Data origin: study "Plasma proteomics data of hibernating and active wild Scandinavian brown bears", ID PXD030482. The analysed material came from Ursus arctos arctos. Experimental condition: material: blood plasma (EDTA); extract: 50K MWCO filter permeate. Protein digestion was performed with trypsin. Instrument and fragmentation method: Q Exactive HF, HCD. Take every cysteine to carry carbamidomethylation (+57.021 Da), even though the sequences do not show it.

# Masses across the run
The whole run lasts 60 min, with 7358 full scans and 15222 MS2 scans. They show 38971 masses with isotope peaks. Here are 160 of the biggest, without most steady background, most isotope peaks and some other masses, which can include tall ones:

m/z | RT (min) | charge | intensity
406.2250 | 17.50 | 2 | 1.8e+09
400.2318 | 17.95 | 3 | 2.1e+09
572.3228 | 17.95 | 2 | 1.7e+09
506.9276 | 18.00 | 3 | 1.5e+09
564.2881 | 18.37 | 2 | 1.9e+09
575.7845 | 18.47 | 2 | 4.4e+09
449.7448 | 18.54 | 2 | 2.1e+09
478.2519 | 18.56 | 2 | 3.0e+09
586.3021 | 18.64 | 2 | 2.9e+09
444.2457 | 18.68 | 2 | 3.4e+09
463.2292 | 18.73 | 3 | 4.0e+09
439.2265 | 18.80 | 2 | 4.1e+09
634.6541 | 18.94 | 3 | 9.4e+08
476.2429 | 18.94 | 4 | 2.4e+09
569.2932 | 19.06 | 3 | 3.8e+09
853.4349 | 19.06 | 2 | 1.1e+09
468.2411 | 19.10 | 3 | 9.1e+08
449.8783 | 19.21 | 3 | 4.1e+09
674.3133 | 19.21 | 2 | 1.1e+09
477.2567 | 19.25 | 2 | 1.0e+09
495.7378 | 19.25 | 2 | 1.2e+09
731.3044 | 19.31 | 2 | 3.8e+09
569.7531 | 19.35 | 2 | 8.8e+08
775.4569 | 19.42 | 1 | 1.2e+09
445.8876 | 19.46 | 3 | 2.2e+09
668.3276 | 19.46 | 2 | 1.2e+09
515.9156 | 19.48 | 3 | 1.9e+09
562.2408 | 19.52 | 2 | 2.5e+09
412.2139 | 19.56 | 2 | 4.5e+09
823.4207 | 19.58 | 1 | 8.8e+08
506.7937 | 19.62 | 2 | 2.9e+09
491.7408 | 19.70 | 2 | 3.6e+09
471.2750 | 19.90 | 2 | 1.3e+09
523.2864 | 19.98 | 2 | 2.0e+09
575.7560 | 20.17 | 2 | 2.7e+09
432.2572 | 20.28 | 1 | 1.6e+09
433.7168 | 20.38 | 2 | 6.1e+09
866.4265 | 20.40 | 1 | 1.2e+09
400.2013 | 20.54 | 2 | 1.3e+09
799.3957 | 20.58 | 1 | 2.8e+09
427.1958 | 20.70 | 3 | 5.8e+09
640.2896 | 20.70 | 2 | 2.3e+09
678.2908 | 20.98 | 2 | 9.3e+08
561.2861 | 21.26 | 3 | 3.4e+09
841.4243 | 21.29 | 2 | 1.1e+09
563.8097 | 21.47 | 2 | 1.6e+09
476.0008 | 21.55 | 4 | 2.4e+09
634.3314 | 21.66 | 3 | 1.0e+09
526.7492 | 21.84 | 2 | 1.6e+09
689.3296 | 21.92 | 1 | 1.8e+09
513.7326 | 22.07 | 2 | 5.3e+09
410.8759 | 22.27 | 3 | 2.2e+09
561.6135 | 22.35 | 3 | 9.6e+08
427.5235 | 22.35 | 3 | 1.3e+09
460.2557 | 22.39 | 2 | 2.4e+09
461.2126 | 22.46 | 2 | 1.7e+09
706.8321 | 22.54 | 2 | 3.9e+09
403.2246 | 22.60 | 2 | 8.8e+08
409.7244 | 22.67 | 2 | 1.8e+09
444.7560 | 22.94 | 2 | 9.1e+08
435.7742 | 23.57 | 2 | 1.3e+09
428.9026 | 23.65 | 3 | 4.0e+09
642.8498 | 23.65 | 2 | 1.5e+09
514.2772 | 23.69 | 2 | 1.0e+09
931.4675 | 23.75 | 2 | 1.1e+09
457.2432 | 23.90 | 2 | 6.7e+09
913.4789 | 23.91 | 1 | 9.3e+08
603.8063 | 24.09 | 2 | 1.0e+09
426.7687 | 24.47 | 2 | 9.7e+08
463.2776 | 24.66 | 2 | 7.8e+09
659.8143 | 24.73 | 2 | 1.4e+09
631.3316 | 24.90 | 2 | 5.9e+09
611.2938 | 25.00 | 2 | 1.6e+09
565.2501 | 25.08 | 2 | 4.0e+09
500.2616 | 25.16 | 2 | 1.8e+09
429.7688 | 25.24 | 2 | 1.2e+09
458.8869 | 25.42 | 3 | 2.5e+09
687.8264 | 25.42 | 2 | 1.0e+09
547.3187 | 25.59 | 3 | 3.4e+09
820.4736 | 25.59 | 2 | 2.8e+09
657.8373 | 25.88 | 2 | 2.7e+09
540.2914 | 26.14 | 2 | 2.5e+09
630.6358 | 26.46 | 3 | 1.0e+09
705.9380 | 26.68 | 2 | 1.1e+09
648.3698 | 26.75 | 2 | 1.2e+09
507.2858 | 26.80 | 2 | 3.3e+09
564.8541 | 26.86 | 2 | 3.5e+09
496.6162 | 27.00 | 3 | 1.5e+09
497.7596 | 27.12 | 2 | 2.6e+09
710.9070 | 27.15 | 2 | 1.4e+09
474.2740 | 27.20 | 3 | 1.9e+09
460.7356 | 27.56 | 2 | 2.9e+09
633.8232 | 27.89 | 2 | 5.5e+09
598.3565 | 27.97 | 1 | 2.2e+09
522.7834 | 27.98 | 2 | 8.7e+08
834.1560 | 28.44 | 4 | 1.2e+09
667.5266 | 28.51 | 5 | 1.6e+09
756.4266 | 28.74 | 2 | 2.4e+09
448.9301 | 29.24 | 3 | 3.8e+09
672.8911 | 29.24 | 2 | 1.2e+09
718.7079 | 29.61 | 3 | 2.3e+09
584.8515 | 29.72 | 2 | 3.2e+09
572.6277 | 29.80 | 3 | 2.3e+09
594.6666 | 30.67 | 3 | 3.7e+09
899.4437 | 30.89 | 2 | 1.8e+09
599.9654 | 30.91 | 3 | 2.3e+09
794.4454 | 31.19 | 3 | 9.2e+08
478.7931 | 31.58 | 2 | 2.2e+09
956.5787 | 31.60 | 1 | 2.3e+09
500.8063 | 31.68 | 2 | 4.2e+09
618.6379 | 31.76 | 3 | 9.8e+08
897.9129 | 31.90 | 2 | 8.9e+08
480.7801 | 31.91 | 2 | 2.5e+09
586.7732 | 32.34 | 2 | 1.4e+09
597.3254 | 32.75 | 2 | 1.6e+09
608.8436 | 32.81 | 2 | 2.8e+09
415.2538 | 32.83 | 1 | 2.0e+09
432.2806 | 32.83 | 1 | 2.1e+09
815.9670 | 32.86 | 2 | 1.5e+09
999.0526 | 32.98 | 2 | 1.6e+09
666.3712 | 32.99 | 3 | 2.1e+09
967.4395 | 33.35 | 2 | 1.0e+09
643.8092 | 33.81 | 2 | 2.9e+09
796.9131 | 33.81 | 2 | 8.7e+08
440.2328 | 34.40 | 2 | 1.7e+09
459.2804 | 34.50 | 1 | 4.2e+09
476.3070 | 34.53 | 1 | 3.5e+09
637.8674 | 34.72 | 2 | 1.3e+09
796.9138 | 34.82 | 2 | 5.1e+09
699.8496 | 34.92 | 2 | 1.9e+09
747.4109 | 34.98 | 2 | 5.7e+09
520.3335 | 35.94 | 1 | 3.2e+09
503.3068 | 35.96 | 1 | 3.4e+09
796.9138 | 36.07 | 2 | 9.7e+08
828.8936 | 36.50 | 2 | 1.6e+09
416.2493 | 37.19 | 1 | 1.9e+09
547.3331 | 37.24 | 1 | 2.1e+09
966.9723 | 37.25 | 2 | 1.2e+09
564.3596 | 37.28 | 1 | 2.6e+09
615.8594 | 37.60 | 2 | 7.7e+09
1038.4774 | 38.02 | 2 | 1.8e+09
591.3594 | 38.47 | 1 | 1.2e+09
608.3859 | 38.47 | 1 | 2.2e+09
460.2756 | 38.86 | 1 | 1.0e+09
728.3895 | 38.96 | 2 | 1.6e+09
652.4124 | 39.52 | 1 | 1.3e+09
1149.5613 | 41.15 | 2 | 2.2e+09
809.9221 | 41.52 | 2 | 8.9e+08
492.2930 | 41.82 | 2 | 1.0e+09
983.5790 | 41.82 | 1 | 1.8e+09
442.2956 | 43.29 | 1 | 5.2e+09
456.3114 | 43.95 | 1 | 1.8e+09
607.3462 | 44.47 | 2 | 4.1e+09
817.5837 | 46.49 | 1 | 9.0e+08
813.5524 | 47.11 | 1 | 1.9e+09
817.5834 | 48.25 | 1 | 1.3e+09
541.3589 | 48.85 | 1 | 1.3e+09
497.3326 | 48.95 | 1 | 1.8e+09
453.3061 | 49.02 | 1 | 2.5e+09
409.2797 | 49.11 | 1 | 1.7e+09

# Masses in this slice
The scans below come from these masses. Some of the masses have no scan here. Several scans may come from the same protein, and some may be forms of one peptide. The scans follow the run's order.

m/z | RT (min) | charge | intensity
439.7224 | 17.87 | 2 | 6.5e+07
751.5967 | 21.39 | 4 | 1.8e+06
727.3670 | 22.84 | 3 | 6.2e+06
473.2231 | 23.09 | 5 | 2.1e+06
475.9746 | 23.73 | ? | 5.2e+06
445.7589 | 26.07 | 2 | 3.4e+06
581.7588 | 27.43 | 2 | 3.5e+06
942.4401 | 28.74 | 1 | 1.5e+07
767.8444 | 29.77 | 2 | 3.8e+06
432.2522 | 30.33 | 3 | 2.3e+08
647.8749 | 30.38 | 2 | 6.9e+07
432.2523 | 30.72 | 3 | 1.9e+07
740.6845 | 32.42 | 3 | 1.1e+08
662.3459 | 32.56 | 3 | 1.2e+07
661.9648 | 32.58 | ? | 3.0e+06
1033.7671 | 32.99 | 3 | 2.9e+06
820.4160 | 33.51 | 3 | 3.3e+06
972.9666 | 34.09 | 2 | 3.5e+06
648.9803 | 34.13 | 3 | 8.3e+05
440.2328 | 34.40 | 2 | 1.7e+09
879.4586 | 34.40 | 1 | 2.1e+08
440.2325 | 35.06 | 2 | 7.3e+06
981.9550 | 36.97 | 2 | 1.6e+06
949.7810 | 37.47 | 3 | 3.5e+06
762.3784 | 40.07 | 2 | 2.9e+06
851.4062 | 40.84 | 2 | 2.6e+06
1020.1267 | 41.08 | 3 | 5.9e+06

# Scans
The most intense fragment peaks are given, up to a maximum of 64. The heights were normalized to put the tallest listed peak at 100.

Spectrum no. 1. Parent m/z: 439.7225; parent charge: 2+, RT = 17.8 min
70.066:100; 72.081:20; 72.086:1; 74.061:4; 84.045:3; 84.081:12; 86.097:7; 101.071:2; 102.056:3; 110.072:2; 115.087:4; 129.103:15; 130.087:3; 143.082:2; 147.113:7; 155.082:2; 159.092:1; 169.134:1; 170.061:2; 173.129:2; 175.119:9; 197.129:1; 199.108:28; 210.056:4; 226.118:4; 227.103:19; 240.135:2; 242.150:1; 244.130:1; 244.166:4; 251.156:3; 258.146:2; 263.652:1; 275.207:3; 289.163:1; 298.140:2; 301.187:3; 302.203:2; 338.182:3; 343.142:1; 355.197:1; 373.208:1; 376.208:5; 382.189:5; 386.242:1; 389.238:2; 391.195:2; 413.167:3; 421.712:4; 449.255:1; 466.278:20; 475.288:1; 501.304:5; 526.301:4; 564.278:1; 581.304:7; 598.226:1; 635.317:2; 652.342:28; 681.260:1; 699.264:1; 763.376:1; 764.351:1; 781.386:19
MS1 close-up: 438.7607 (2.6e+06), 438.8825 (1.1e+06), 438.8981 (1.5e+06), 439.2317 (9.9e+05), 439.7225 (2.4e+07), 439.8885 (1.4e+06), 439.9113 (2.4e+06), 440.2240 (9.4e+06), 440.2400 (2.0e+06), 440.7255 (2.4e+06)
Candidate peptides: {"PEADKYR": "99%"}
From: Fibrinogen gamma chain (FGG, A0A452RFM3, Ursus americanus)
Peak labels:
m/z 175.119: y1
m/z 338.182: y2
m/z 466.278: y3
m/z 581.304: y4
m/z 652.342: y5
m/z 781.386: y6
m/z 391.195: y6^2+
m/z 227.103: b2
m/z 298.140: b3
m/z 413.167: b4
m/z 449.255: y3-NH3
m/z 564.278: y4-NH3
m/z 635.317: y5-NH3
m/z 763.376: y6-H2O
m/z 764.351: y6-NH3
m/z 382.189: y6-H2O^2+
m/z 199.108: a2
m/z 244.130: int(DK)
m/z 70.066: immonium P
m/z 84.045: immonium E-H2O
m/z 84.081: immonium K-NH3
m/z 102.056: immonium E

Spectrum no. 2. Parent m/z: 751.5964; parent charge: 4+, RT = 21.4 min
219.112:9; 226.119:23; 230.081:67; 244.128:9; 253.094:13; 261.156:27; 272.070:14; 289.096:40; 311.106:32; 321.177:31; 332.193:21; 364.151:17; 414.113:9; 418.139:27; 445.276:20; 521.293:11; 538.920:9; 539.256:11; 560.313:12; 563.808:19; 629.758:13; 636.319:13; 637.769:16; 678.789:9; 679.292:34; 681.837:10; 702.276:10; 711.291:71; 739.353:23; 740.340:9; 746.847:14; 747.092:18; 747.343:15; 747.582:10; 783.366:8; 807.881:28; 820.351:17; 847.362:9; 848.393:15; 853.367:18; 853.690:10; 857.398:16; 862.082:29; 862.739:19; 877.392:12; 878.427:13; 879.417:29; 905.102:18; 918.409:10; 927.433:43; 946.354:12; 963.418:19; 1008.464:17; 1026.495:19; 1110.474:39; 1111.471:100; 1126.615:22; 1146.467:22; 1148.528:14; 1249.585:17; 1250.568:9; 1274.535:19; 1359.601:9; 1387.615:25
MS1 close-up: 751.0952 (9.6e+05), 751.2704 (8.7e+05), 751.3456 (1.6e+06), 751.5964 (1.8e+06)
Candidate peptides: {"CQEPCRDTVQIHDITGKDCQDIANK selected as M+2": "99%"}
From: Fibrinogen gamma chain (FGG, A0A452RFM3, Ursus americanus)
Peak labels:
m/z 261.156: y2
m/z 332.193: y3
m/z 445.276: y4
m/z 848.393: y7
m/z 963.418: y8
m/z 1148.528: y10
m/z 1249.585: y11
m/z 681.837: y12^2+
m/z 739.353: y13^2+
m/z 807.881: y14^2+
m/z 538.920: y14^3+
m/z 862.082: y22^3+
m/z 905.102: y23^3+
m/z 289.096: b2
m/z 418.139: b3
m/z 946.354: b7
m/z 1146.467: b9
m/z 1274.535: b10
m/z 637.769: b10^2+
m/z 1387.615: b11
m/z 820.351: b13^2+
m/z 244.128: y2-NH3
m/z 272.070: b2-NH3
m/z 918.409: b15-H2O^2+
m/z 746.847: prec-NH3^4+
m/z 539.256: y14^3+ isotope
m/z 747.092: prec-NH3^4+ isotope
m/z 747.343: prec-NH3^4+ 2nd isotope

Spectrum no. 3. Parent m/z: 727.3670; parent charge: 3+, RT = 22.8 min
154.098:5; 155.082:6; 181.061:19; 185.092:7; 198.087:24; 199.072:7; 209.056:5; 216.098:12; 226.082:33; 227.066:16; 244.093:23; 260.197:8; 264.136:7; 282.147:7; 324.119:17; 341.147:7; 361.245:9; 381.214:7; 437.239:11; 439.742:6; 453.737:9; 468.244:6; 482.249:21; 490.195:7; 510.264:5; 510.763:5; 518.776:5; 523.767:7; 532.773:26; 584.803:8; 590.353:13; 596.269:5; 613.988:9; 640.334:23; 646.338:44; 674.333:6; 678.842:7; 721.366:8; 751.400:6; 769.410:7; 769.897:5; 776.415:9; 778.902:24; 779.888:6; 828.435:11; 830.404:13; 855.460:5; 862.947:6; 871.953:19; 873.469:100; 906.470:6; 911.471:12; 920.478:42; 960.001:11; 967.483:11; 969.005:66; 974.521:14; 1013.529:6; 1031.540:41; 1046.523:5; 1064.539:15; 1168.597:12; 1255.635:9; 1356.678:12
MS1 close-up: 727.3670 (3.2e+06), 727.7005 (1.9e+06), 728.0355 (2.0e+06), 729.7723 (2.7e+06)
Candidate peptides: {"QDPPSVSITSHGTPGETQTLK": "99%"}
From: Alpha-2-glycoprotein 1, zinc-binding (AZGP1, A0A452QYK8, Ursus americanus)
Peak labels:
m/z 260.197: y2
m/z 361.245: y3
m/z 590.353: y5
m/z 776.415: y7
m/z 873.469: y8
m/z 437.239: y8^2+
m/z 974.521: y9
m/z 1031.540: y10
m/z 1168.597: y11
m/z 584.803: y11^2+
m/z 1255.635: y12
m/z 1356.678: y13
m/z 678.842: y13^2+
m/z 778.902: y15^2+
m/z 828.435: y16^2+
m/z 871.953: y17^2+
m/z 920.478: y18^2+
m/z 613.988: y18^3+
m/z 969.005: y19^2+
m/z 646.338: y19^3+
m/z 244.093: b2
m/z 341.147: b3
m/z 855.460: y8-H2O
m/z 1013.529: y10-H2O
m/z 769.897: y15-H2O^2+
m/z 862.947: y17-H2O^2+
m/z 911.471: y18-H2O^2+
m/z 960.001: y19-H2O^2+
m/z 226.082: b2-H2O
m/z 227.066: b2-NH3
m/z 324.119: b3-NH3
m/z 216.098: a2
m/z 721.366: prec-H2O^3+
m/z 155.082: int(PG)
m/z 185.092: int(PS)
m/z 264.136: int(PPS-H2O)
m/z 282.147: int(PPS)
m/z 381.214: int(PPSV)
m/z 468.244: int(PPSVS)

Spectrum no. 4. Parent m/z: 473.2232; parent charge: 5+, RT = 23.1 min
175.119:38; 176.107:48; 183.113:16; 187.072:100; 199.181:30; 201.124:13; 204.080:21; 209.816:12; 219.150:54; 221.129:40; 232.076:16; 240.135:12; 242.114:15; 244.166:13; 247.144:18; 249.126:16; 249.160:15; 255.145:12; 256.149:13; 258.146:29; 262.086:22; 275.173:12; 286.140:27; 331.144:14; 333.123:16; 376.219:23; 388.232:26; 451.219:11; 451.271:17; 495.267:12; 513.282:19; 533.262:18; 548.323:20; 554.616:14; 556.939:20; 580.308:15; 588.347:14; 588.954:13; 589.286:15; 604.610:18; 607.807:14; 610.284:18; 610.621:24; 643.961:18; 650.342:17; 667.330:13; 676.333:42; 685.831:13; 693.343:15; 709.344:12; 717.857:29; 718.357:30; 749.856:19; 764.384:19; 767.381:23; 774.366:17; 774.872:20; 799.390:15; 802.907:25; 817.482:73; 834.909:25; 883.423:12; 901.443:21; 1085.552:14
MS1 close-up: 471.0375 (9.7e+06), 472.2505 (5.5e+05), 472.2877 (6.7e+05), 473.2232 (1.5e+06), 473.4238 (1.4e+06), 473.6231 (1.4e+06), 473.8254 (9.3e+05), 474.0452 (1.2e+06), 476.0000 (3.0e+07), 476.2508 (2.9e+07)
Candidate peptides: {"GEVFTCAVM[Oxidation]HEALHNHHTQK": "99%"}
From: Ig-like domain-containing protein (A0A452RR23, Ursus americanus)
Peak labels:
m/z 275.173: y2
m/z 376.219: y3
m/z 513.282: y4
m/z 650.342: y5
m/z 764.384: y6
m/z 901.443: y7
m/z 451.219: y7^2+
m/z 1085.552: y9
m/z 607.807: y10^2+
m/z 676.333: y11^2+
m/z 749.856: y12^2+
m/z 799.390: y13^2+
m/z 533.262: y13^3+
m/z 834.909: y14^2+
m/z 556.939: y14^3+
m/z 610.284: y15^3+
m/z 643.961: y16^3+
m/z 187.072: b2
m/z 286.140: b3
m/z 495.267: y4-H2O
m/z 883.423: y7-H2O
m/z 667.330: y11-H2O^2+
m/z 717.857: y12-CH4SO^2+
m/z 802.907: y14-CH4SO^2+
m/z 258.146: a3
m/z 331.144: int(CAV)
m/z 333.123: int(TCA)
m/z 610.621: y15^3+ isotope
m/z 718.357: y12-CH4SO^2+ isotope

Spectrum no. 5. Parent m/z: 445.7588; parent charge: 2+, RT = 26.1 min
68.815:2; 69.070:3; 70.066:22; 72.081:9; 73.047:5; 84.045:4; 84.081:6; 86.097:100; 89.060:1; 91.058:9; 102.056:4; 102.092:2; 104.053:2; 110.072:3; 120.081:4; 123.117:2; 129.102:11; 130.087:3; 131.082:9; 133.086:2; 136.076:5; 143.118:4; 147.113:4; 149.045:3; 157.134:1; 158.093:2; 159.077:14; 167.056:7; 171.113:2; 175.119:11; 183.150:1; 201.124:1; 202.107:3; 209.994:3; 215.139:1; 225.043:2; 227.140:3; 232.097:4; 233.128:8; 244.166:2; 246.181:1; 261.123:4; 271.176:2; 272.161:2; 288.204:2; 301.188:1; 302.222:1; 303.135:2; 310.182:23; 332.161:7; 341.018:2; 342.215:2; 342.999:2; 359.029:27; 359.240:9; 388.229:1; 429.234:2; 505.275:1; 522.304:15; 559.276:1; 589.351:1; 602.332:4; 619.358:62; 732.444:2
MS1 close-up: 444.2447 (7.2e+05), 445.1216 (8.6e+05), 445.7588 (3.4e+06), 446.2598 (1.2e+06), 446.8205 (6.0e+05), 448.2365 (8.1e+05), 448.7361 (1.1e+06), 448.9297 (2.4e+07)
Candidate peptides: {"SAIPYALR": "99%"}
From: Fibrinogen gamma chain (FGG, A0A452RFM3, Ursus americanus)
Peak labels:
m/z 175.119: y1
m/z 288.204: y2
m/z 359.240: y3
m/z 522.304: y4
m/z 619.358: y5
m/z 310.182: y5^2+
m/z 732.444: y6
m/z 159.077: b2
m/z 272.161: b3
m/z 158.093: y1-NH3
m/z 271.176: y2-NH3
m/z 342.215: y3-NH3
m/z 505.275: y4-NH3
m/z 602.332: y5-NH3
m/z 131.082: a2
m/z 244.166: a3
m/z 233.128: int(PY-CO)
m/z 261.123: int(PY)
m/z 332.161: int(PYA)
m/z 70.066: immonium P
m/z 86.097: immonium L/I
m/z 136.076: immonium Y

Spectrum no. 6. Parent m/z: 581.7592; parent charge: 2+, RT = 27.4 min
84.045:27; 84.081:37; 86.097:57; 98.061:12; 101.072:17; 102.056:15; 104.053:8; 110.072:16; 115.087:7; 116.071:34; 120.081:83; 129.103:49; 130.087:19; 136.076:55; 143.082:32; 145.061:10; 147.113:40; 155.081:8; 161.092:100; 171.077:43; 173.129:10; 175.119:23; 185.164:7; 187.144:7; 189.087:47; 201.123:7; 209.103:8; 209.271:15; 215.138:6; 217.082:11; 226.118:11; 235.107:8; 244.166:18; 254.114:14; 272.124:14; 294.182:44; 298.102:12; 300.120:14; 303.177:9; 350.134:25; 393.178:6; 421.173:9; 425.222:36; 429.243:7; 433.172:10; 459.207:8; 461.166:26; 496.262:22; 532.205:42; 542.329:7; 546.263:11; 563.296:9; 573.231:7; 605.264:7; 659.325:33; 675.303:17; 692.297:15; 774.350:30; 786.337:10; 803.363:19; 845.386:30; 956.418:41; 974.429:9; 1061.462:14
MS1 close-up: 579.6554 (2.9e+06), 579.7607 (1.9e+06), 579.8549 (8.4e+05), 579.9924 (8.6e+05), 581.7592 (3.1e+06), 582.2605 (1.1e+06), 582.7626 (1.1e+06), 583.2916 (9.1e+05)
Candidate peptides: {"TST[Formyl]ADYAMFK": "90%"}
From: Fibrinogen gamma chain (FGG, A0A452RFM3, Ursus americanus)
Peak labels:
m/z 147.113: y1
m/z 294.182: y2
m/z 425.222: y3
m/z 496.262: y4
m/z 659.325: y5
m/z 774.350: y6
m/z 845.386: y7
m/z 974.429: y8
m/z 1061.462: y9
m/z 189.087: b2
m/z 129.103: y1-H2O
m/z 130.087: y1-NH3
m/z 956.418: y8-H2O
m/z 171.077: b2-H2O
m/z 300.120: b3-H2O
m/z 161.092: a2
m/z 217.082: int(ST[Formyl])
m/z 235.107: int(YA)
m/z 350.134: int(ADY)
m/z 421.173: int(ADYA)
m/z 84.081: immonium K-NH3
m/z 104.053: immonium M
m/z 120.081: immonium F
m/z 136.076: immonium Y

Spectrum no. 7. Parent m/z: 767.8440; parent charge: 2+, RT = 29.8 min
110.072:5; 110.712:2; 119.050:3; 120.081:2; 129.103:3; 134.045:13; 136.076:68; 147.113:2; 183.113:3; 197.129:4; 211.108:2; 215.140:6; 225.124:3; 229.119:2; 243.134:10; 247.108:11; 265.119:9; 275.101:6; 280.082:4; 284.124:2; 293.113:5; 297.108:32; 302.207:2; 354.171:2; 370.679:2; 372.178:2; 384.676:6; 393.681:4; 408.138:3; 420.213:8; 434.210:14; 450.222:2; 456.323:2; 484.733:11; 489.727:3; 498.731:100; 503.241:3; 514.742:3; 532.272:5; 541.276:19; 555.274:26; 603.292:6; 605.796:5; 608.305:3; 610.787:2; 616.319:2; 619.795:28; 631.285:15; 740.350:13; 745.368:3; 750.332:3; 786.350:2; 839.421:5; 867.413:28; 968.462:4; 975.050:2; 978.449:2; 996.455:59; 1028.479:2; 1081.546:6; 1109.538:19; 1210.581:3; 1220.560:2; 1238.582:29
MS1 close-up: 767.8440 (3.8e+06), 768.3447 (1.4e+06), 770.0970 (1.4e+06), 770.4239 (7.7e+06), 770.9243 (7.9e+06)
Candidate peptides: {"[Gln->pyro-Glu]-QVGPEHHVEIEYD": "99%"}
From: Fibrinogen gamma chain (FGG, A0A384BMC8, Ursus maritimus)
Peak labels:
m/z 134.045: y1
m/z 297.108: y2
m/z 211.108: b2
m/z 631.285: b6
m/z 384.676: b7^2+
m/z 867.413: b8
m/z 434.210: b8^2+
m/z 996.455: b9
m/z 498.731: b9^2+
m/z 1109.538: b10
m/z 555.274: b10^2+
m/z 1238.582: b11
m/z 619.795: b11^2+
m/z 408.138: y3-H2O
m/z 750.332: b7-H2O
m/z 978.449: b9-H2O
m/z 489.727: b9-H2O^2+
m/z 610.787: b11-H2O^2+
m/z 183.113: a2
m/z 603.292: a6
m/z 839.421: a8
m/z 968.462: a9
m/z 1081.546: a10
m/z 1210.581: a11
m/z 215.140: int(EI-CO)
m/z 225.124: int(EI-H2O)
m/z 229.119: int(VE)
m/z 243.134: int(EI)
m/z 265.119: int(EY-CO)
m/z 275.101: int(EY-H2O)
m/z 284.124: int(GPE)
m/z 293.113: int(EY)
m/z 372.178: int(EIE)
m/z 503.241: int(EHHV)
m/z 110.072: immonium H
m/z 136.076: immonium Y

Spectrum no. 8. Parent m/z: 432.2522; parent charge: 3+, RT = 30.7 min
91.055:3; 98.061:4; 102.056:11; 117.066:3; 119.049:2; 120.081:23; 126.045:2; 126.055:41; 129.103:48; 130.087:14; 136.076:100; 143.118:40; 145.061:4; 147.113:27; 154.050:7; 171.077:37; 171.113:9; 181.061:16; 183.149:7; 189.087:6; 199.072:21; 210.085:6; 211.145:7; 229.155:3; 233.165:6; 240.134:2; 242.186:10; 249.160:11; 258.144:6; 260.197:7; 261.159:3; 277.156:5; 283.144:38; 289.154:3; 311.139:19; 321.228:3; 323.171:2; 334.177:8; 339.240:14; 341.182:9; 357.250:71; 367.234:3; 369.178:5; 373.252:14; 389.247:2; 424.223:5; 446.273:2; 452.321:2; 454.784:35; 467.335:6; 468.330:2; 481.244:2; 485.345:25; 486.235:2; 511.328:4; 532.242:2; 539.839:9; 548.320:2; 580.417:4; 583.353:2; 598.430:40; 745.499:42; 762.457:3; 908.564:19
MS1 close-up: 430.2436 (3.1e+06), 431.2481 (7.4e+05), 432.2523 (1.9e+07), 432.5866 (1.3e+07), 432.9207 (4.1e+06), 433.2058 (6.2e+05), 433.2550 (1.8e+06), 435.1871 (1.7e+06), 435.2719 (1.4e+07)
Candidate peptides: {"ESGLYFLKPLK": "99%"}
From: Fibrinogen gamma chain (FGG, A0A452RFM3, Ursus americanus)
Peak labels:
m/z 147.113: y1
m/z 260.197: y2
m/z 357.250: y3
m/z 485.345: y4
m/z 598.430: y5
m/z 745.499: y6
m/z 373.252: y6^2+
m/z 908.564: y7
m/z 454.784: y7^2+
m/z 511.328: y8^2+
m/z 539.839: y9^2+
m/z 583.353: y10^2+
m/z 129.103: y1-H2O
m/z 130.087: y1-NH3
m/z 242.186: y2-H2O
m/z 339.240: y3-H2O
m/z 467.335: y4-H2O
m/z 446.273: y7-NH3^2+
m/z 199.072: b2-H2O
m/z 369.178: b4-H2O
m/z 532.242: b5-H2O
m/z 102.056: a1
m/z 189.087: a2
m/z 117.066: int(SG-CO)
m/z 143.118: int(GL-CO)
m/z 145.061: int(SG)
m/z 171.113: int(GL)
m/z 183.149: int(PL-CO)
m/z 211.145: int(PL)
m/z 233.165: int(FL-CO)
m/z 240.134: int(SGL-H2O)
m/z 249.160: int(LY-CO)
m/z 258.144: int(SGL)
m/z 261.159: int(FL)
m/z 277.156: int(LY)
m/z 283.144: int(YF-CO)
m/z 311.139: int(YF)
m/z 334.177: int(GLY)
m/z 424.223: int(LYF)
m/z 452.321: int(LKPL)
m/z 481.244: int(GLYF)
m/z 120.081: immonium F
m/z 136.076: immonium Y

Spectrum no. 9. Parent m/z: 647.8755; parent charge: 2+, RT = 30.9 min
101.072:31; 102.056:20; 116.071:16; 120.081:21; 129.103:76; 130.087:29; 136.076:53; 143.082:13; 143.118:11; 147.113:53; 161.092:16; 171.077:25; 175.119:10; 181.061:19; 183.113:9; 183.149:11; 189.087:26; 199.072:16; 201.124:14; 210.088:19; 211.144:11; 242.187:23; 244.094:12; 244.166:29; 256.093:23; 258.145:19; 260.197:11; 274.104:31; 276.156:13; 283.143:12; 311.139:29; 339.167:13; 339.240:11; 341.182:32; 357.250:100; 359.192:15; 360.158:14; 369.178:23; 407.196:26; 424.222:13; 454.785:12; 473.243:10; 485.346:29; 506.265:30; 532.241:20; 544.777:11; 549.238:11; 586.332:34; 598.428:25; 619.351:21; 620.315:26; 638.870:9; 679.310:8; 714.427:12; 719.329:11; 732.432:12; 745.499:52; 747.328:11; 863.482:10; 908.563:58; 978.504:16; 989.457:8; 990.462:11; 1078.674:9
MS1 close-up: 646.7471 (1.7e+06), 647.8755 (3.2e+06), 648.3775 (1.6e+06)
Same neutral mass as scan 8, at another charge and at about the same time. Recurring here: that scan's y1, y2, y3, y4, y5, y6, y7 and y7^2+.
Candidate peptides: {"ESGLYFLKPLK": "99%"}
From: Fibrinogen gamma chain (FGG, A0A452RFM3, Ursus americanus)
Peak labels:
m/z 147.113: y1
m/z 260.197: y2
m/z 357.250: y3
m/z 485.346: y4
m/z 598.428: y5
m/z 745.499: y6
m/z 908.563: y7
m/z 454.785: y7^2+
m/z 1078.674: y9
m/z 274.104: b3
m/z 129.103: y1-H2O
m/z 130.087: y1-NH3
m/z 242.187: y2-H2O
m/z 339.240: y3-H2O
m/z 199.072: b2-H2O
m/z 256.093: b3-H2O
m/z 369.178: b4-H2O
m/z 532.241: b5-H2O
m/z 679.310: b6-H2O
m/z 102.056: a1
m/z 189.087: a2
m/z 638.870: prec-H2O^2+
m/z 183.149: int(PL-CO)
m/z 211.144: int(PL)
m/z 258.145: int(SGL)
m/z 283.143: int(YF-CO)
m/z 311.139: int(YF)
m/z 424.222: int(LYF)
m/z 120.081: immonium F
m/z 136.076: immonium Y
Likely also present: STQDMLIVMEK/2 at m/z 647.82, with y2 276.156, y3 407.196, y4 506.265, y5 619.351, y6 732.432, y8 978.504

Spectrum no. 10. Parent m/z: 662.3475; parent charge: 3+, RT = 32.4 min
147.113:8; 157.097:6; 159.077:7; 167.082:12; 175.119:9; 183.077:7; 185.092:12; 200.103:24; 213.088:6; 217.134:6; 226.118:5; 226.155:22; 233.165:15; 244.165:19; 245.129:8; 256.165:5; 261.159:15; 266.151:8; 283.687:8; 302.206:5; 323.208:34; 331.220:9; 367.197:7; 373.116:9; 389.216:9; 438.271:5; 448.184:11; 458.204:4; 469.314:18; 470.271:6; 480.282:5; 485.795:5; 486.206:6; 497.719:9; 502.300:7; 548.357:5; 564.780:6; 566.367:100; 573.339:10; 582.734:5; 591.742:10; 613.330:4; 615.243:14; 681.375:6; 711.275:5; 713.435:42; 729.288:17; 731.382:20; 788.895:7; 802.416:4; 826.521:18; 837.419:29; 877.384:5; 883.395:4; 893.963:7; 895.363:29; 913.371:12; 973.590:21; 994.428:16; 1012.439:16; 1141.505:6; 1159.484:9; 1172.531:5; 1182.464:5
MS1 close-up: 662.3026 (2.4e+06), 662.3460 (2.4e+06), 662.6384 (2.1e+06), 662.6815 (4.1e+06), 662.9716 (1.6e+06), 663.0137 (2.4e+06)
Candidate peptides: {"CPDLEGGPSVFIFPPKPK": "98%"}
From: a variant or close relative of Ig-like domain-containing protein (A0A452RR23, Ursus americanus)
Peak labels:
m/z 147.113: y1
m/z 244.165: y2
m/z 469.314: y4
m/z 566.367: y5
m/z 283.687: y5^2+
m/z 713.435: y6
m/z 826.521: y7
m/z 973.590: y8
m/z 373.116: b3
m/z 486.206: b4
m/z 615.243: b5
m/z 729.288: b7
m/z 913.371: b9
m/z 1012.439: b10
m/z 226.155: y2-H2O
m/z 711.275: b7-H2O
m/z 895.363: b9-H2O
m/z 994.428: b10-H2O
m/z 1141.505: b11-H2O
m/z 458.204: a4
m/z 157.097: int(PS-CO)
m/z 167.082: int(PS-H2O)
m/z 185.092: int(PS)
m/z 213.088: int(PD)
m/z 217.134: int(FP-CO)
m/z 233.165: int(FI-CO)
m/z 245.129: int(FP)
m/z 261.159: int(FI)
m/z 323.208: int(PPK)

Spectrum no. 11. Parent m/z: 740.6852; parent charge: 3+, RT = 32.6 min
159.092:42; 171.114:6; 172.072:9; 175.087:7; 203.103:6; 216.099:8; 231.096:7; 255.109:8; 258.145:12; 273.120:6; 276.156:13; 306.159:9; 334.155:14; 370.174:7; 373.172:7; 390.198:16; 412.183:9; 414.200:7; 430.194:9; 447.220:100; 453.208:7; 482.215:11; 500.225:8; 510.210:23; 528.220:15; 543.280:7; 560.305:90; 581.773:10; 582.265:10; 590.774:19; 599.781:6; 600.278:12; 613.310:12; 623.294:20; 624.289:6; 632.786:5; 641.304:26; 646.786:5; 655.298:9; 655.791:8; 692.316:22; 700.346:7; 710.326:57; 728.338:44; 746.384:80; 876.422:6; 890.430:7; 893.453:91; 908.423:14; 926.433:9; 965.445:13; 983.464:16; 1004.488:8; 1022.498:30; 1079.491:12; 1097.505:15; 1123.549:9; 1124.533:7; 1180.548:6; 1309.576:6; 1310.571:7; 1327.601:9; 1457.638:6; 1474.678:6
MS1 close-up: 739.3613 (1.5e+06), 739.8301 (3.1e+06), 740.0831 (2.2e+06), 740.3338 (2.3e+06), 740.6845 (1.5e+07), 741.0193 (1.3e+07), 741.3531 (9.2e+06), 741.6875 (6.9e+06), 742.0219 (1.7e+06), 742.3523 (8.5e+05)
Candidate peptides: {"EGFGHLSPTGNTEFWLGNEK": "99%"}
From: Fibrinogen gamma chain (FGG, A0A452RFM3, Ursus americanus)
Peak labels:
m/z 276.156: y2
m/z 390.198: y3
m/z 447.220: y4
m/z 560.305: y5
m/z 746.384: y6
m/z 893.453: y7
m/z 1022.498: y8
m/z 1123.549: y9
m/z 528.220: b5
m/z 641.304: b6
m/z 728.338: b7
m/z 926.433: b9
m/z 983.464: b10
m/z 1097.505: b11
m/z 599.781: b12^2+
m/z 1327.601: b13
m/z 1474.678: b14
m/z 258.145: y2-H2O
m/z 373.172: y3-NH3
m/z 430.194: y4-NH3
m/z 543.280: y5-NH3
m/z 876.422: y7-NH3
m/z 1004.488: y8-H2O
m/z 510.210: b5-H2O
m/z 623.294: b6-H2O
m/z 710.326: b7-H2O
m/z 908.423: b9-H2O
m/z 965.445: b10-H2O
m/z 1079.491: b11-H2O
m/z 1180.548: b12-H2O
m/z 590.774: b12-H2O^2+
m/z 1309.576: b13-H2O
m/z 1310.571: b13-NH3
m/z 655.298: b13-H2O^2+
m/z 655.791: b13-NH3^2+
m/z 1457.638: b14-NH3
m/z 500.225: a5
m/z 613.310: a6
m/z 700.346: a7
m/z 171.114: int(LG)
m/z 172.072: int(GN)
m/z 203.103: int(TE-CO)
m/z 216.099: int(NT)
m/z 231.096: int(TE)
m/z 255.109: int(TGN-H2O)
m/z 273.120: int(TGN)
m/z 306.159: int(FW-CO)
m/z 334.155: int(FW)
m/z 370.174: int(PTGN)
m/z 414.200: int(LGNE)
m/z 159.092: immonium W

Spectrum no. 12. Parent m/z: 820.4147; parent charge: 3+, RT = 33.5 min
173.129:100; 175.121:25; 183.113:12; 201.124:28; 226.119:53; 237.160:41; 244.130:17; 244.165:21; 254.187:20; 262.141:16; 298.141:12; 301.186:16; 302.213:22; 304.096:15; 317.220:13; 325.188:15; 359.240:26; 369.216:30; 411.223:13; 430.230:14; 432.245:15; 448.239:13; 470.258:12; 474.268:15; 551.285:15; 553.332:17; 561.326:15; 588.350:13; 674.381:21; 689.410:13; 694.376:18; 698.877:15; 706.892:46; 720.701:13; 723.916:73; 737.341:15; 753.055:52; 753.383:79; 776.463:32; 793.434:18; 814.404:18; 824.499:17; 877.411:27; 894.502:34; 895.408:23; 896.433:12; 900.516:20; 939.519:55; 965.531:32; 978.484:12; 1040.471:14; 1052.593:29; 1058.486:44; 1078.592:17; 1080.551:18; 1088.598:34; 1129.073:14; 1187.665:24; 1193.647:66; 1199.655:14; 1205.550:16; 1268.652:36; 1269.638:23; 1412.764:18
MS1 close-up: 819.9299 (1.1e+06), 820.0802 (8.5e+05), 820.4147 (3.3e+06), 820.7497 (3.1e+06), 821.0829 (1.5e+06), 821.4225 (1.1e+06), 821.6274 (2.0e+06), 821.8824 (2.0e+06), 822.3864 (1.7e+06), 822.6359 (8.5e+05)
Candidate peptides: {"TTPPQLDADGTYFLYSKLSVDK": "99%"}
From: Ig-like domain-containing protein (A0A452RR23, Ursus americanus)
Peak labels:
m/z 262.141: y2
m/z 448.239: y4
m/z 561.326: y5
m/z 689.410: y6
m/z 776.463: y7
m/z 939.519: y8
m/z 470.258: y8^2+
m/z 1052.593: y9
m/z 1199.655: y10
m/z 1080.551: y19^2+
m/z 720.701: y19^3+
m/z 1129.073: y20^2+
m/z 753.055: y20^3+
m/z 753.383: b7
m/z 244.130: y2-H2O
m/z 430.230: y4-H2O
m/z 814.404: prec-H2O^3+
m/z 551.285: int(PPQLD)

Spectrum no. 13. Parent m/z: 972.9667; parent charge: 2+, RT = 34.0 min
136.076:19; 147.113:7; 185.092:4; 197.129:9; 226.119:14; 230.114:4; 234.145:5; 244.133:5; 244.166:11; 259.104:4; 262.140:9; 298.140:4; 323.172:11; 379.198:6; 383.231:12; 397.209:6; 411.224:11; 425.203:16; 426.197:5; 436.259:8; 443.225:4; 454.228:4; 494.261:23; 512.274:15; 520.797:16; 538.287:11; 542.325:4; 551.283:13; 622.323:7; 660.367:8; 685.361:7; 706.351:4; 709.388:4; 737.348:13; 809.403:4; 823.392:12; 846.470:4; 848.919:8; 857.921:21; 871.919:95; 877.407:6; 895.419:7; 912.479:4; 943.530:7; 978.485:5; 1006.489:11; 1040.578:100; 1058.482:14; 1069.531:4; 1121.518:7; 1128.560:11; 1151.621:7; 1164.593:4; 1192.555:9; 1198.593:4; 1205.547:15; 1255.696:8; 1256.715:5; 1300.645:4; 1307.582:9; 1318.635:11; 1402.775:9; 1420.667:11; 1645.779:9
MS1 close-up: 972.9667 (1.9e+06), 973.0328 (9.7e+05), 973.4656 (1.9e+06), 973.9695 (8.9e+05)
Against scan 12, this peptide measures about 514.30 Da lighter. Shifted by that mass, divided by the ion's charge: that scan's y9 to 538.287 (y4 here), y10 to 685.361 (y5 here), y19^2+ to 823.392 (y14^2+ here), y20^2+ to 871.919 (y15^2+ here).
Candidate peptides: {"TTPPQLDADGTYFLYS[Formyl]K": "90%"}
From: Ig-like domain-containing protein (A0A452RR23, Ursus americanus)
Peak labels:
m/z 147.113: y1
m/z 262.140: y2
m/z 425.203: y3
m/z 538.287: y4
m/z 685.361: y5
m/z 1006.489: y8
m/z 1121.518: y9
m/z 1192.555: y10
m/z 1307.582: y11
m/z 1420.667: y12
m/z 1645.779: y14
m/z 823.392: y14^2+
m/z 871.919: y15^2+
m/z 397.209: b4
m/z 244.133: y2-H2O
m/z 185.092: b2-H2O
m/z 379.198: b4-H2O
m/z 323.172: int(PPQ)
m/z 436.259: int(PPQL)
m/z 454.228: int(PQLD)
m/z 551.283: int(PPQLD)
m/z 622.323: int(PPQLDA)
m/z 136.076: immonium Y

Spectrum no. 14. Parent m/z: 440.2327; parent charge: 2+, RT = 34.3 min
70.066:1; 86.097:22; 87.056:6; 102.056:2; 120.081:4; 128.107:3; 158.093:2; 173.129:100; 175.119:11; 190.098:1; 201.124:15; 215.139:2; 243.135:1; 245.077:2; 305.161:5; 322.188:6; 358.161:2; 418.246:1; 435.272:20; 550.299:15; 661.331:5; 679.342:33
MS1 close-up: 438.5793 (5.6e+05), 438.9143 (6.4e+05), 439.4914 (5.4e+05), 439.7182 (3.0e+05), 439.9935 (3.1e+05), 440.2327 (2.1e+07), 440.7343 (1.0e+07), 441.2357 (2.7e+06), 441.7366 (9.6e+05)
Candidate peptides: {"SLEDLFR": "99%"}
From: Fibrinogen gamma chain (FGG, A0A452RFM3, Ursus americanus)
Peak labels:
m/z 175.119: y1
m/z 322.188: y2
m/z 435.272: y3
m/z 550.299: y4
m/z 679.342: y5
m/z 201.124: b2
m/z 158.093: y1-NH3
m/z 305.161: y2-NH3
m/z 418.246: y3-NH3
m/z 661.331: y5-H2O
m/z 173.129: a2
m/z 215.139: int(LE-CO)
m/z 243.135: int(LE)
m/z 245.077: int(ED)
m/z 358.161: int(LED)
m/z 86.097: immonium L/I
m/z 102.056: immonium E
m/z 120.081: immonium F

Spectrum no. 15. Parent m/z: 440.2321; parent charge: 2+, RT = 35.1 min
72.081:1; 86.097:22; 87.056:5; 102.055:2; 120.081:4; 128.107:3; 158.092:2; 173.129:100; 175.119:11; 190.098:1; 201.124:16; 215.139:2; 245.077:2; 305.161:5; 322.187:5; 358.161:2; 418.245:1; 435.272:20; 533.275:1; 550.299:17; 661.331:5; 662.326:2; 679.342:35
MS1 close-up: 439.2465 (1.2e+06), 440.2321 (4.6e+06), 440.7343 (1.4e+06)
The same precursor as scan 14. Recurring here: that scan's b2, y1, y2, y3, y4 and y5.
Candidate peptides: {"SLEDLFR": "99%"}
From: Fibrinogen gamma chain (FGG, A0A452RFM3, Ursus americanus)
Peak labels:
m/z 175.119: y1
m/z 322.187: y2
m/z 435.272: y3
m/z 550.299: y4
m/z 679.342: y5
m/z 201.124: b2
m/z 158.092: y1-NH3
m/z 305.161: y2-NH3
m/z 418.245: y3-NH3
m/z 533.275: y4-NH3
m/z 661.331: y5-H2O
m/z 173.129: a2
m/z 245.077: int(ED)
m/z 358.161: int(LED)
m/z 86.097: immonium L/I
m/z 102.055: immonium E
m/z 120.081: immonium F

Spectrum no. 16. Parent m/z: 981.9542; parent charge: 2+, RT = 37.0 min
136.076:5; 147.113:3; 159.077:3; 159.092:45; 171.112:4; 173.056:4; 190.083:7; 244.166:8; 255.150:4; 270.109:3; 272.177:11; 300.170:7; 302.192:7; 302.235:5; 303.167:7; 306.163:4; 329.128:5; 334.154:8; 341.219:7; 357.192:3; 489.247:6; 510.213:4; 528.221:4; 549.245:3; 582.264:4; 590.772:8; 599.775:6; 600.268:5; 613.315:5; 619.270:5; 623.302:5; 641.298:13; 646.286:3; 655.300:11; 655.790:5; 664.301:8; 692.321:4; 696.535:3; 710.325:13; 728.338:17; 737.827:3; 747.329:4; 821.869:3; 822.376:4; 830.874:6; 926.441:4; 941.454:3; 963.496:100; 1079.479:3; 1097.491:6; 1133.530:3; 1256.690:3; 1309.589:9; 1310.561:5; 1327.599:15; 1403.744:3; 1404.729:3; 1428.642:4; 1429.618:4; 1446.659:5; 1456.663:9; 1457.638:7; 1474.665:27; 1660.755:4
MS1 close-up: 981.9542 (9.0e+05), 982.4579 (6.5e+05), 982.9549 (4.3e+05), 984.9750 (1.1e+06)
Against scan 11, this peptide measures about 257.14 Da lighter. Recurring here: that scan's b5, b6, b7, b9, b11, b12^2+, b13 and b14. Moved by the same mass: scan 11's y4 to 190.083 (y2 here), y5 to 303.167 (y3 here), y6 to 489.247 (y4 here).
Candidate peptides: {"EGFGHLSPTGNTEFWLGN": "99%"}
From: Fibrinogen gamma chain (FGG, A0A452RFM3, Ursus americanus)
Peak labels:
m/z 190.083: y2
m/z 303.167: y3
m/z 489.247: y4
m/z 528.221: b5
m/z 641.298: b6
m/z 728.338: b7
m/z 926.441: b9
m/z 1097.491: b11
m/z 599.775: b12^2+
m/z 1327.599: b13
m/z 664.301: b13^2+
m/z 1474.665: b14
m/z 737.827: b14^2+
m/z 1660.755: b15
m/z 830.874: b15^2+
m/z 173.056: y2-NH3
m/z 510.213: b5-H2O
m/z 623.302: b6-H2O
m/z 710.325: b7-H2O
m/z 1079.479: b11-H2O
m/z 590.772: b12-H2O^2+
m/z 1309.589: b13-H2O
m/z 1310.561: b13-NH3
m/z 655.300: b13-H2O^2+
m/z 655.790: b13-NH3^2+
m/z 1456.663: b14-H2O
m/z 1457.638: b14-NH3
m/z 821.869: b15-H2O^2+
m/z 159.077: a2
m/z 613.315: a6
m/z 1446.659: a14
m/z 171.112: int(LG)
m/z 272.177: int(WL-CO)
m/z 300.170: int(WL)
m/z 306.163: int(FW-CO)
m/z 334.154: int(FW)
m/z 357.192: int(WLG)
m/z 600.268: int(PTGNTE)
m/z 159.092: immonium W
m/z 822.376: b15-H2O^2+ isotope

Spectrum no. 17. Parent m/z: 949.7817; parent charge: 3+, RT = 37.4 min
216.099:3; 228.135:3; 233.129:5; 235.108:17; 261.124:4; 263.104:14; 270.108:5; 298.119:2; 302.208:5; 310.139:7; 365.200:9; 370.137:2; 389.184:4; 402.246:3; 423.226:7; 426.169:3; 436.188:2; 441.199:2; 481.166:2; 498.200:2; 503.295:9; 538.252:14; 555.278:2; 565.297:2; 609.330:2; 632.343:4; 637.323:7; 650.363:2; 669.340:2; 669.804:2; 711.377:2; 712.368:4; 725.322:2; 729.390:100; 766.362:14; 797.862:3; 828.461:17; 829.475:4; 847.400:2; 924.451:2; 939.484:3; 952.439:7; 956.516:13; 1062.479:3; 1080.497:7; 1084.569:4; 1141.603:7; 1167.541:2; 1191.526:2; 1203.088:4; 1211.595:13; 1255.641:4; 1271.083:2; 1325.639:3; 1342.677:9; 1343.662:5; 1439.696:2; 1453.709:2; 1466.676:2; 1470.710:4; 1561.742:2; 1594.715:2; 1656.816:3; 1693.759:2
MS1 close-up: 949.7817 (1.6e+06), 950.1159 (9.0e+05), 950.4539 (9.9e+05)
Candidate peptides: {"DFYPPDIDVEWQSNGQQVPETNIR": "99%"}
From: Ig-like domain-containing protein (A0A452RR23, Ursus americanus)
Peak labels:
m/z 402.246: y3
m/z 503.295: y4
m/z 632.343: y5
m/z 729.390: y6
m/z 365.200: y6^2+
m/z 828.461: y7
m/z 956.516: y8
m/z 1084.569: y9
m/z 1141.603: y10
m/z 1255.641: y11
m/z 1342.677: y12
m/z 1656.816: y14
m/z 1211.595: y21^2+
m/z 263.104: b2
m/z 426.169: b3
m/z 1062.479: b9
m/z 1191.526: b10
m/z 711.377: y6-H2O
m/z 712.368: y6-NH3
m/z 939.484: y8-NH3
m/z 1325.639: y12-NH3
m/z 1453.709: y13-NH3
m/z 1203.088: y21-NH3^2+
m/z 235.108: a2
m/z 216.099: int(QS)
m/z 228.135: int(QV)
m/z 233.129: int(YP-CO)
m/z 261.124: int(YP)
m/z 310.139: int(PPD)
m/z 423.226: int(PPDI)
m/z 441.199: int(PDID)
m/z 538.252: int(PPDID)
m/z 555.278: int(PETNI)
m/z 637.323: int(PPDIDV)

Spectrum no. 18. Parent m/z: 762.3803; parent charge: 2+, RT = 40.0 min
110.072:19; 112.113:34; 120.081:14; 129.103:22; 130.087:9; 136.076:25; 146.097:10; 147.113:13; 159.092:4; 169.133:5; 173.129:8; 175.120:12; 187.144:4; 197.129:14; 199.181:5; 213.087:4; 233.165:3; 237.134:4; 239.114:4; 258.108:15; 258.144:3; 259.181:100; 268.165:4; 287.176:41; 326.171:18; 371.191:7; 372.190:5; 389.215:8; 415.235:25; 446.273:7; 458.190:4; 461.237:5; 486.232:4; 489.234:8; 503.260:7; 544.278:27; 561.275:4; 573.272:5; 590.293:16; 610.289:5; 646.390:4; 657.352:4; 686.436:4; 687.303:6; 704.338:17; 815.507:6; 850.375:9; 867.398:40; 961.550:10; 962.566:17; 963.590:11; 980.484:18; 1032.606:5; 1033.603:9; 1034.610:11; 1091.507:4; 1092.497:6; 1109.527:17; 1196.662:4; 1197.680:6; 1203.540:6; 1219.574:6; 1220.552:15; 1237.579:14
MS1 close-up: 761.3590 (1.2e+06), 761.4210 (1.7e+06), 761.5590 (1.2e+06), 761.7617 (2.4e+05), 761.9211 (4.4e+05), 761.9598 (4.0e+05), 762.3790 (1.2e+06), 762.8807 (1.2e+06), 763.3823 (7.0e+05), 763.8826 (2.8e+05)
Candidate peptides: {"[Delta:H(2)C(2)]-FLQEIYNSNNQK": "80%"}
From: Fibrinogen gamma chain (FGG, A0A452RFM3, Ursus americanus), if the peptide is right
Peak labels:
m/z 147.113: y1
m/z 389.215: y3
m/z 503.260: y4
m/z 590.293: y5
m/z 704.338: y6
m/z 867.398: y7
m/z 980.484: y8
m/z 1109.527: y9
m/z 1237.579: y10
m/z 287.176: b2
m/z 415.235: b3
m/z 544.278: b4
m/z 129.103: y1-H2O
m/z 130.087: y1-NH3
m/z 258.144: y2-NH3
m/z 372.190: y3-NH3
m/z 486.232: y4-NH3
m/z 573.272: y5-NH3
m/z 687.303: y6-NH3
m/z 850.375: y7-NH3
m/z 1091.507: y9-H2O
m/z 1092.497: y9-NH3
m/z 1219.574: y10-H2O
m/z 1220.552: y10-NH3
m/z 610.289: y10-H2O^2+
m/z 146.097: a1
m/z 259.181: a2
m/z 258.108: int(QE)
m/z 371.191: int(LQE)
m/z 120.081: immonium F
m/z 136.076: immonium Y

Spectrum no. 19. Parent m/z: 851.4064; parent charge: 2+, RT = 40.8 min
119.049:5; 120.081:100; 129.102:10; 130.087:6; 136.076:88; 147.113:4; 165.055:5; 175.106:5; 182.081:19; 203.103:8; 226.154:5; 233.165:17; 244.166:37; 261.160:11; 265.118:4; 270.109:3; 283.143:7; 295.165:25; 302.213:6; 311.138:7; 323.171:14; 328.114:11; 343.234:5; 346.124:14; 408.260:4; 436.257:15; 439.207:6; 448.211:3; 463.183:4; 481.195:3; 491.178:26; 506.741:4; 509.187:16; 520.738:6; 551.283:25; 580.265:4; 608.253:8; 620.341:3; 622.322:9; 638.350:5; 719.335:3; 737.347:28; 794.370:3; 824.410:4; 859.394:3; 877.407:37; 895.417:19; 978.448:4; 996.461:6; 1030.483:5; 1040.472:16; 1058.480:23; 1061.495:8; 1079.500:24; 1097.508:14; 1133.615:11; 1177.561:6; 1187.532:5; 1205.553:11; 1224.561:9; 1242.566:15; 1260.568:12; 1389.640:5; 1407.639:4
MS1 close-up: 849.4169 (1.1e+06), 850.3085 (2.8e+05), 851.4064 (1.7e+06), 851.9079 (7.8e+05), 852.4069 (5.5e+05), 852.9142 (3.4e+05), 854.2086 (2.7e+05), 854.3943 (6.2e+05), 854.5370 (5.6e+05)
Candidate peptides: {"TTPPQLDADGTYFLY": "99%"}
From: Ig-like domain-containing protein (A0A452RR23, Ursus americanus)
Peak labels:
m/z 182.081: y1
m/z 295.165: y2
m/z 203.103: b2
m/z 638.350: b6
m/z 824.410: b8
m/z 996.461: b10
m/z 1097.508: b11
m/z 1260.568: b12
m/z 1407.639: b13
m/z 620.341: b6-H2O
m/z 978.448: b10-H2O
m/z 1079.500: b11-H2O
m/z 1242.566: b12-H2O
m/z 1389.640: b13-H2O
m/z 175.106: a2
m/z 233.165: int(FL-CO)
m/z 261.160: int(FL)
m/z 265.118: int(TY)
m/z 283.143: int(YF-CO)
m/z 311.138: int(YF)
m/z 323.171: int(PPQ)
m/z 436.257: int(PPQL)
m/z 551.283: int(PPQLD)
m/z 622.322: int(PPQLDA)
m/z 120.081: immonium F
m/z 136.076: immonium Y

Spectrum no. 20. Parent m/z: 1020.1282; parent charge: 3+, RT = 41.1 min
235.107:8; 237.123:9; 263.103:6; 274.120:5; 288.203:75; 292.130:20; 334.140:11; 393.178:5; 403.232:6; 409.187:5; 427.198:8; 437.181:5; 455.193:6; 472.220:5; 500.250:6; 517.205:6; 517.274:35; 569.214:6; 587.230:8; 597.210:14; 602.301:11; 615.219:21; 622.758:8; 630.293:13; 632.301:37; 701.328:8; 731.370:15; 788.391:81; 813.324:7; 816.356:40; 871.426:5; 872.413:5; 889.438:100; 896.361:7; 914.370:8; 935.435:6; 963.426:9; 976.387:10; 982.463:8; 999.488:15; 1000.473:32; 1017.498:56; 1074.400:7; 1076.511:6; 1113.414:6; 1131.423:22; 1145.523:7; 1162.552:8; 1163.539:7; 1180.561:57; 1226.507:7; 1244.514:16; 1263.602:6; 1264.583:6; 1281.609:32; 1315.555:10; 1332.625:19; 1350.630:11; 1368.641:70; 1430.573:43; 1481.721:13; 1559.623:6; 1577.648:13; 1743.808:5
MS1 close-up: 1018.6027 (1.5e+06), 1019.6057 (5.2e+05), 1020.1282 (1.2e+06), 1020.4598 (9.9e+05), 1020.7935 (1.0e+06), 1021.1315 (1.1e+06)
Candidate peptides: {"FGSYCPTTCGIADFLSTYQTGVDNDLR": "99%"}
From: Fibrinogen gamma chain (FGG, A0A452RFM3, Ursus americanus)
Peak labels:
m/z 288.203: y2
m/z 403.232: y3
m/z 517.274: y4
m/z 632.301: y5
m/z 731.370: y6
m/z 788.391: y7
m/z 889.438: y8
m/z 1017.498: y9
m/z 1180.561: y10
m/z 1281.609: y11
m/z 1368.641: y12
m/z 1481.721: y13
m/z 1743.808: y15
m/z 872.413: y15^2+
m/z 292.130: b3
m/z 455.193: b4
m/z 615.219: b5
m/z 813.324: b7
m/z 914.370: b8
m/z 1074.400: b9
m/z 1131.423: b10
m/z 1244.514: b11
m/z 1315.555: b12
m/z 1430.573: b13
m/z 1577.648: b14
m/z 500.250: y4-NH3
m/z 871.426: y8-H2O
m/z 999.488: y9-H2O
m/z 1000.473: y9-NH3
m/z 1162.552: y10-H2O
m/z 1163.539: y10-NH3
m/z 1263.602: y11-H2O
m/z 1264.583: y11-NH3
m/z 1350.630: y12-H2O
m/z 274.120: b3-H2O
m/z 437.181: b4-H2O
m/z 597.210: b5-H2O
m/z 896.361: b8-H2O
m/z 1113.414: b10-H2O
m/z 1226.507: b11-H2O
m/z 1559.623: b14-H2O
m/z 427.198: a4
m/z 587.230: a5
m/z 235.107: int(DF-CO)
m/z 263.103: int(DF)
m/z 334.140: int(ADF)
m/z 393.178: int(TYQ)
m/z 517.205: int(PTTCG)
m/z 630.293: int(PTTCGI)

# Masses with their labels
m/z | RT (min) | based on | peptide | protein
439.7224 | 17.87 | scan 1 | PEADKYR | FGG
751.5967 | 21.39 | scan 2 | CQEPCRDTVQIHDITGKDCQDIANK selected as M+2 | FGG
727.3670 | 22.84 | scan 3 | QDPPSVSITSHGTPGETQTLK | AZGP1
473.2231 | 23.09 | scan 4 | GEVFTCAVM[Oxidation]HEALHNHHTQK | Ig-like domain-containing protein (A0A452RR23)
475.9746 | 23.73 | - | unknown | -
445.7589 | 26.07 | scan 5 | SAIPYALR | FGG
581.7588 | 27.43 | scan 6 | TST[Formyl]ADYAMFK | FGG
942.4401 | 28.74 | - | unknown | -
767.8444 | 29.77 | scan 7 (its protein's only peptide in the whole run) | [Gln->pyro-Glu]-QVGPEHHVEIEYD | FGG (rests on one peptide)
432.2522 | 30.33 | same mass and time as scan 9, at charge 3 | ESGLYFLKPLK | FGG
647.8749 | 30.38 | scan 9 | ESGLYFLKPLK | FGG
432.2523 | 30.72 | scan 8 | ESGLYFLKPLK | FGG
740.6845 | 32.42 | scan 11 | EGFGHLSPTGNTEFWLGNEK | FGG
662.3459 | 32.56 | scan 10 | CPDLEGGPSVFIFPPKPK | a variant or close relative of Ig-like domain-containing protein (A0A452RR23)
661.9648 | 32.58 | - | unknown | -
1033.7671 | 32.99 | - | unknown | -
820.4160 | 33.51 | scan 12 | TTPPQLDADGTYFLYSKLSVDK | Ig-like domain-containing protein (A0A452RR23)
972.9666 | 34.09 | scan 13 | TTPPQLDADGTYFLYS[Formyl]K | Ig-like domain-containing protein (A0A452RR23)
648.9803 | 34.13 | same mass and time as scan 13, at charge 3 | TTPPQLDADGTYFLYS[Formyl]K | Ig-like domain-containing protein (A0A452RR23)
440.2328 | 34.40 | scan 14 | SLEDLFR | FGG
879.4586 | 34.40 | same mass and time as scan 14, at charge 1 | SLEDLFR | FGG
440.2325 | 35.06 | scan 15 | SLEDLFR | FGG
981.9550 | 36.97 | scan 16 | EGFGHLSPTGNTEFWLGN | FGG
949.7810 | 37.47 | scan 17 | DFYPPDIDVEWQSNGQQVPETNIR | Ig-like domain-containing protein (A0A452RR23)
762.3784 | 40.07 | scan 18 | [Delta:H(2)C(2)]-FLQEIYNSNNQK (uncertain) | FGG, if the peptide is right
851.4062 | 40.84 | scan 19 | TTPPQLDADGTYFLY | Ig-like domain-containing protein (A0A452RR23)
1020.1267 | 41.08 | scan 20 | FGSYCPTTCGIADFLSTYQTGVDNDLR | FGG

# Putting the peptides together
- Scans 1, 2, 5, 6, 8, 9, 11, 14, 15, 16 and 20: 9 peptides of Fibrinogen gamma chain (FGG, A0A452RFM3, Ursus americanus). These scans cover residues 41-74, 161-185, 189-199, 239-258, 266-273, 283-292 and 295-301 of its 437 residues. Scan 18 may belong here too.
- Scans 4, 10, 12, 13, 17 and 19: 6 peptides of Ig-like domain-containing protein (A0A452RR23, Ursus americanus) or of its close relatives.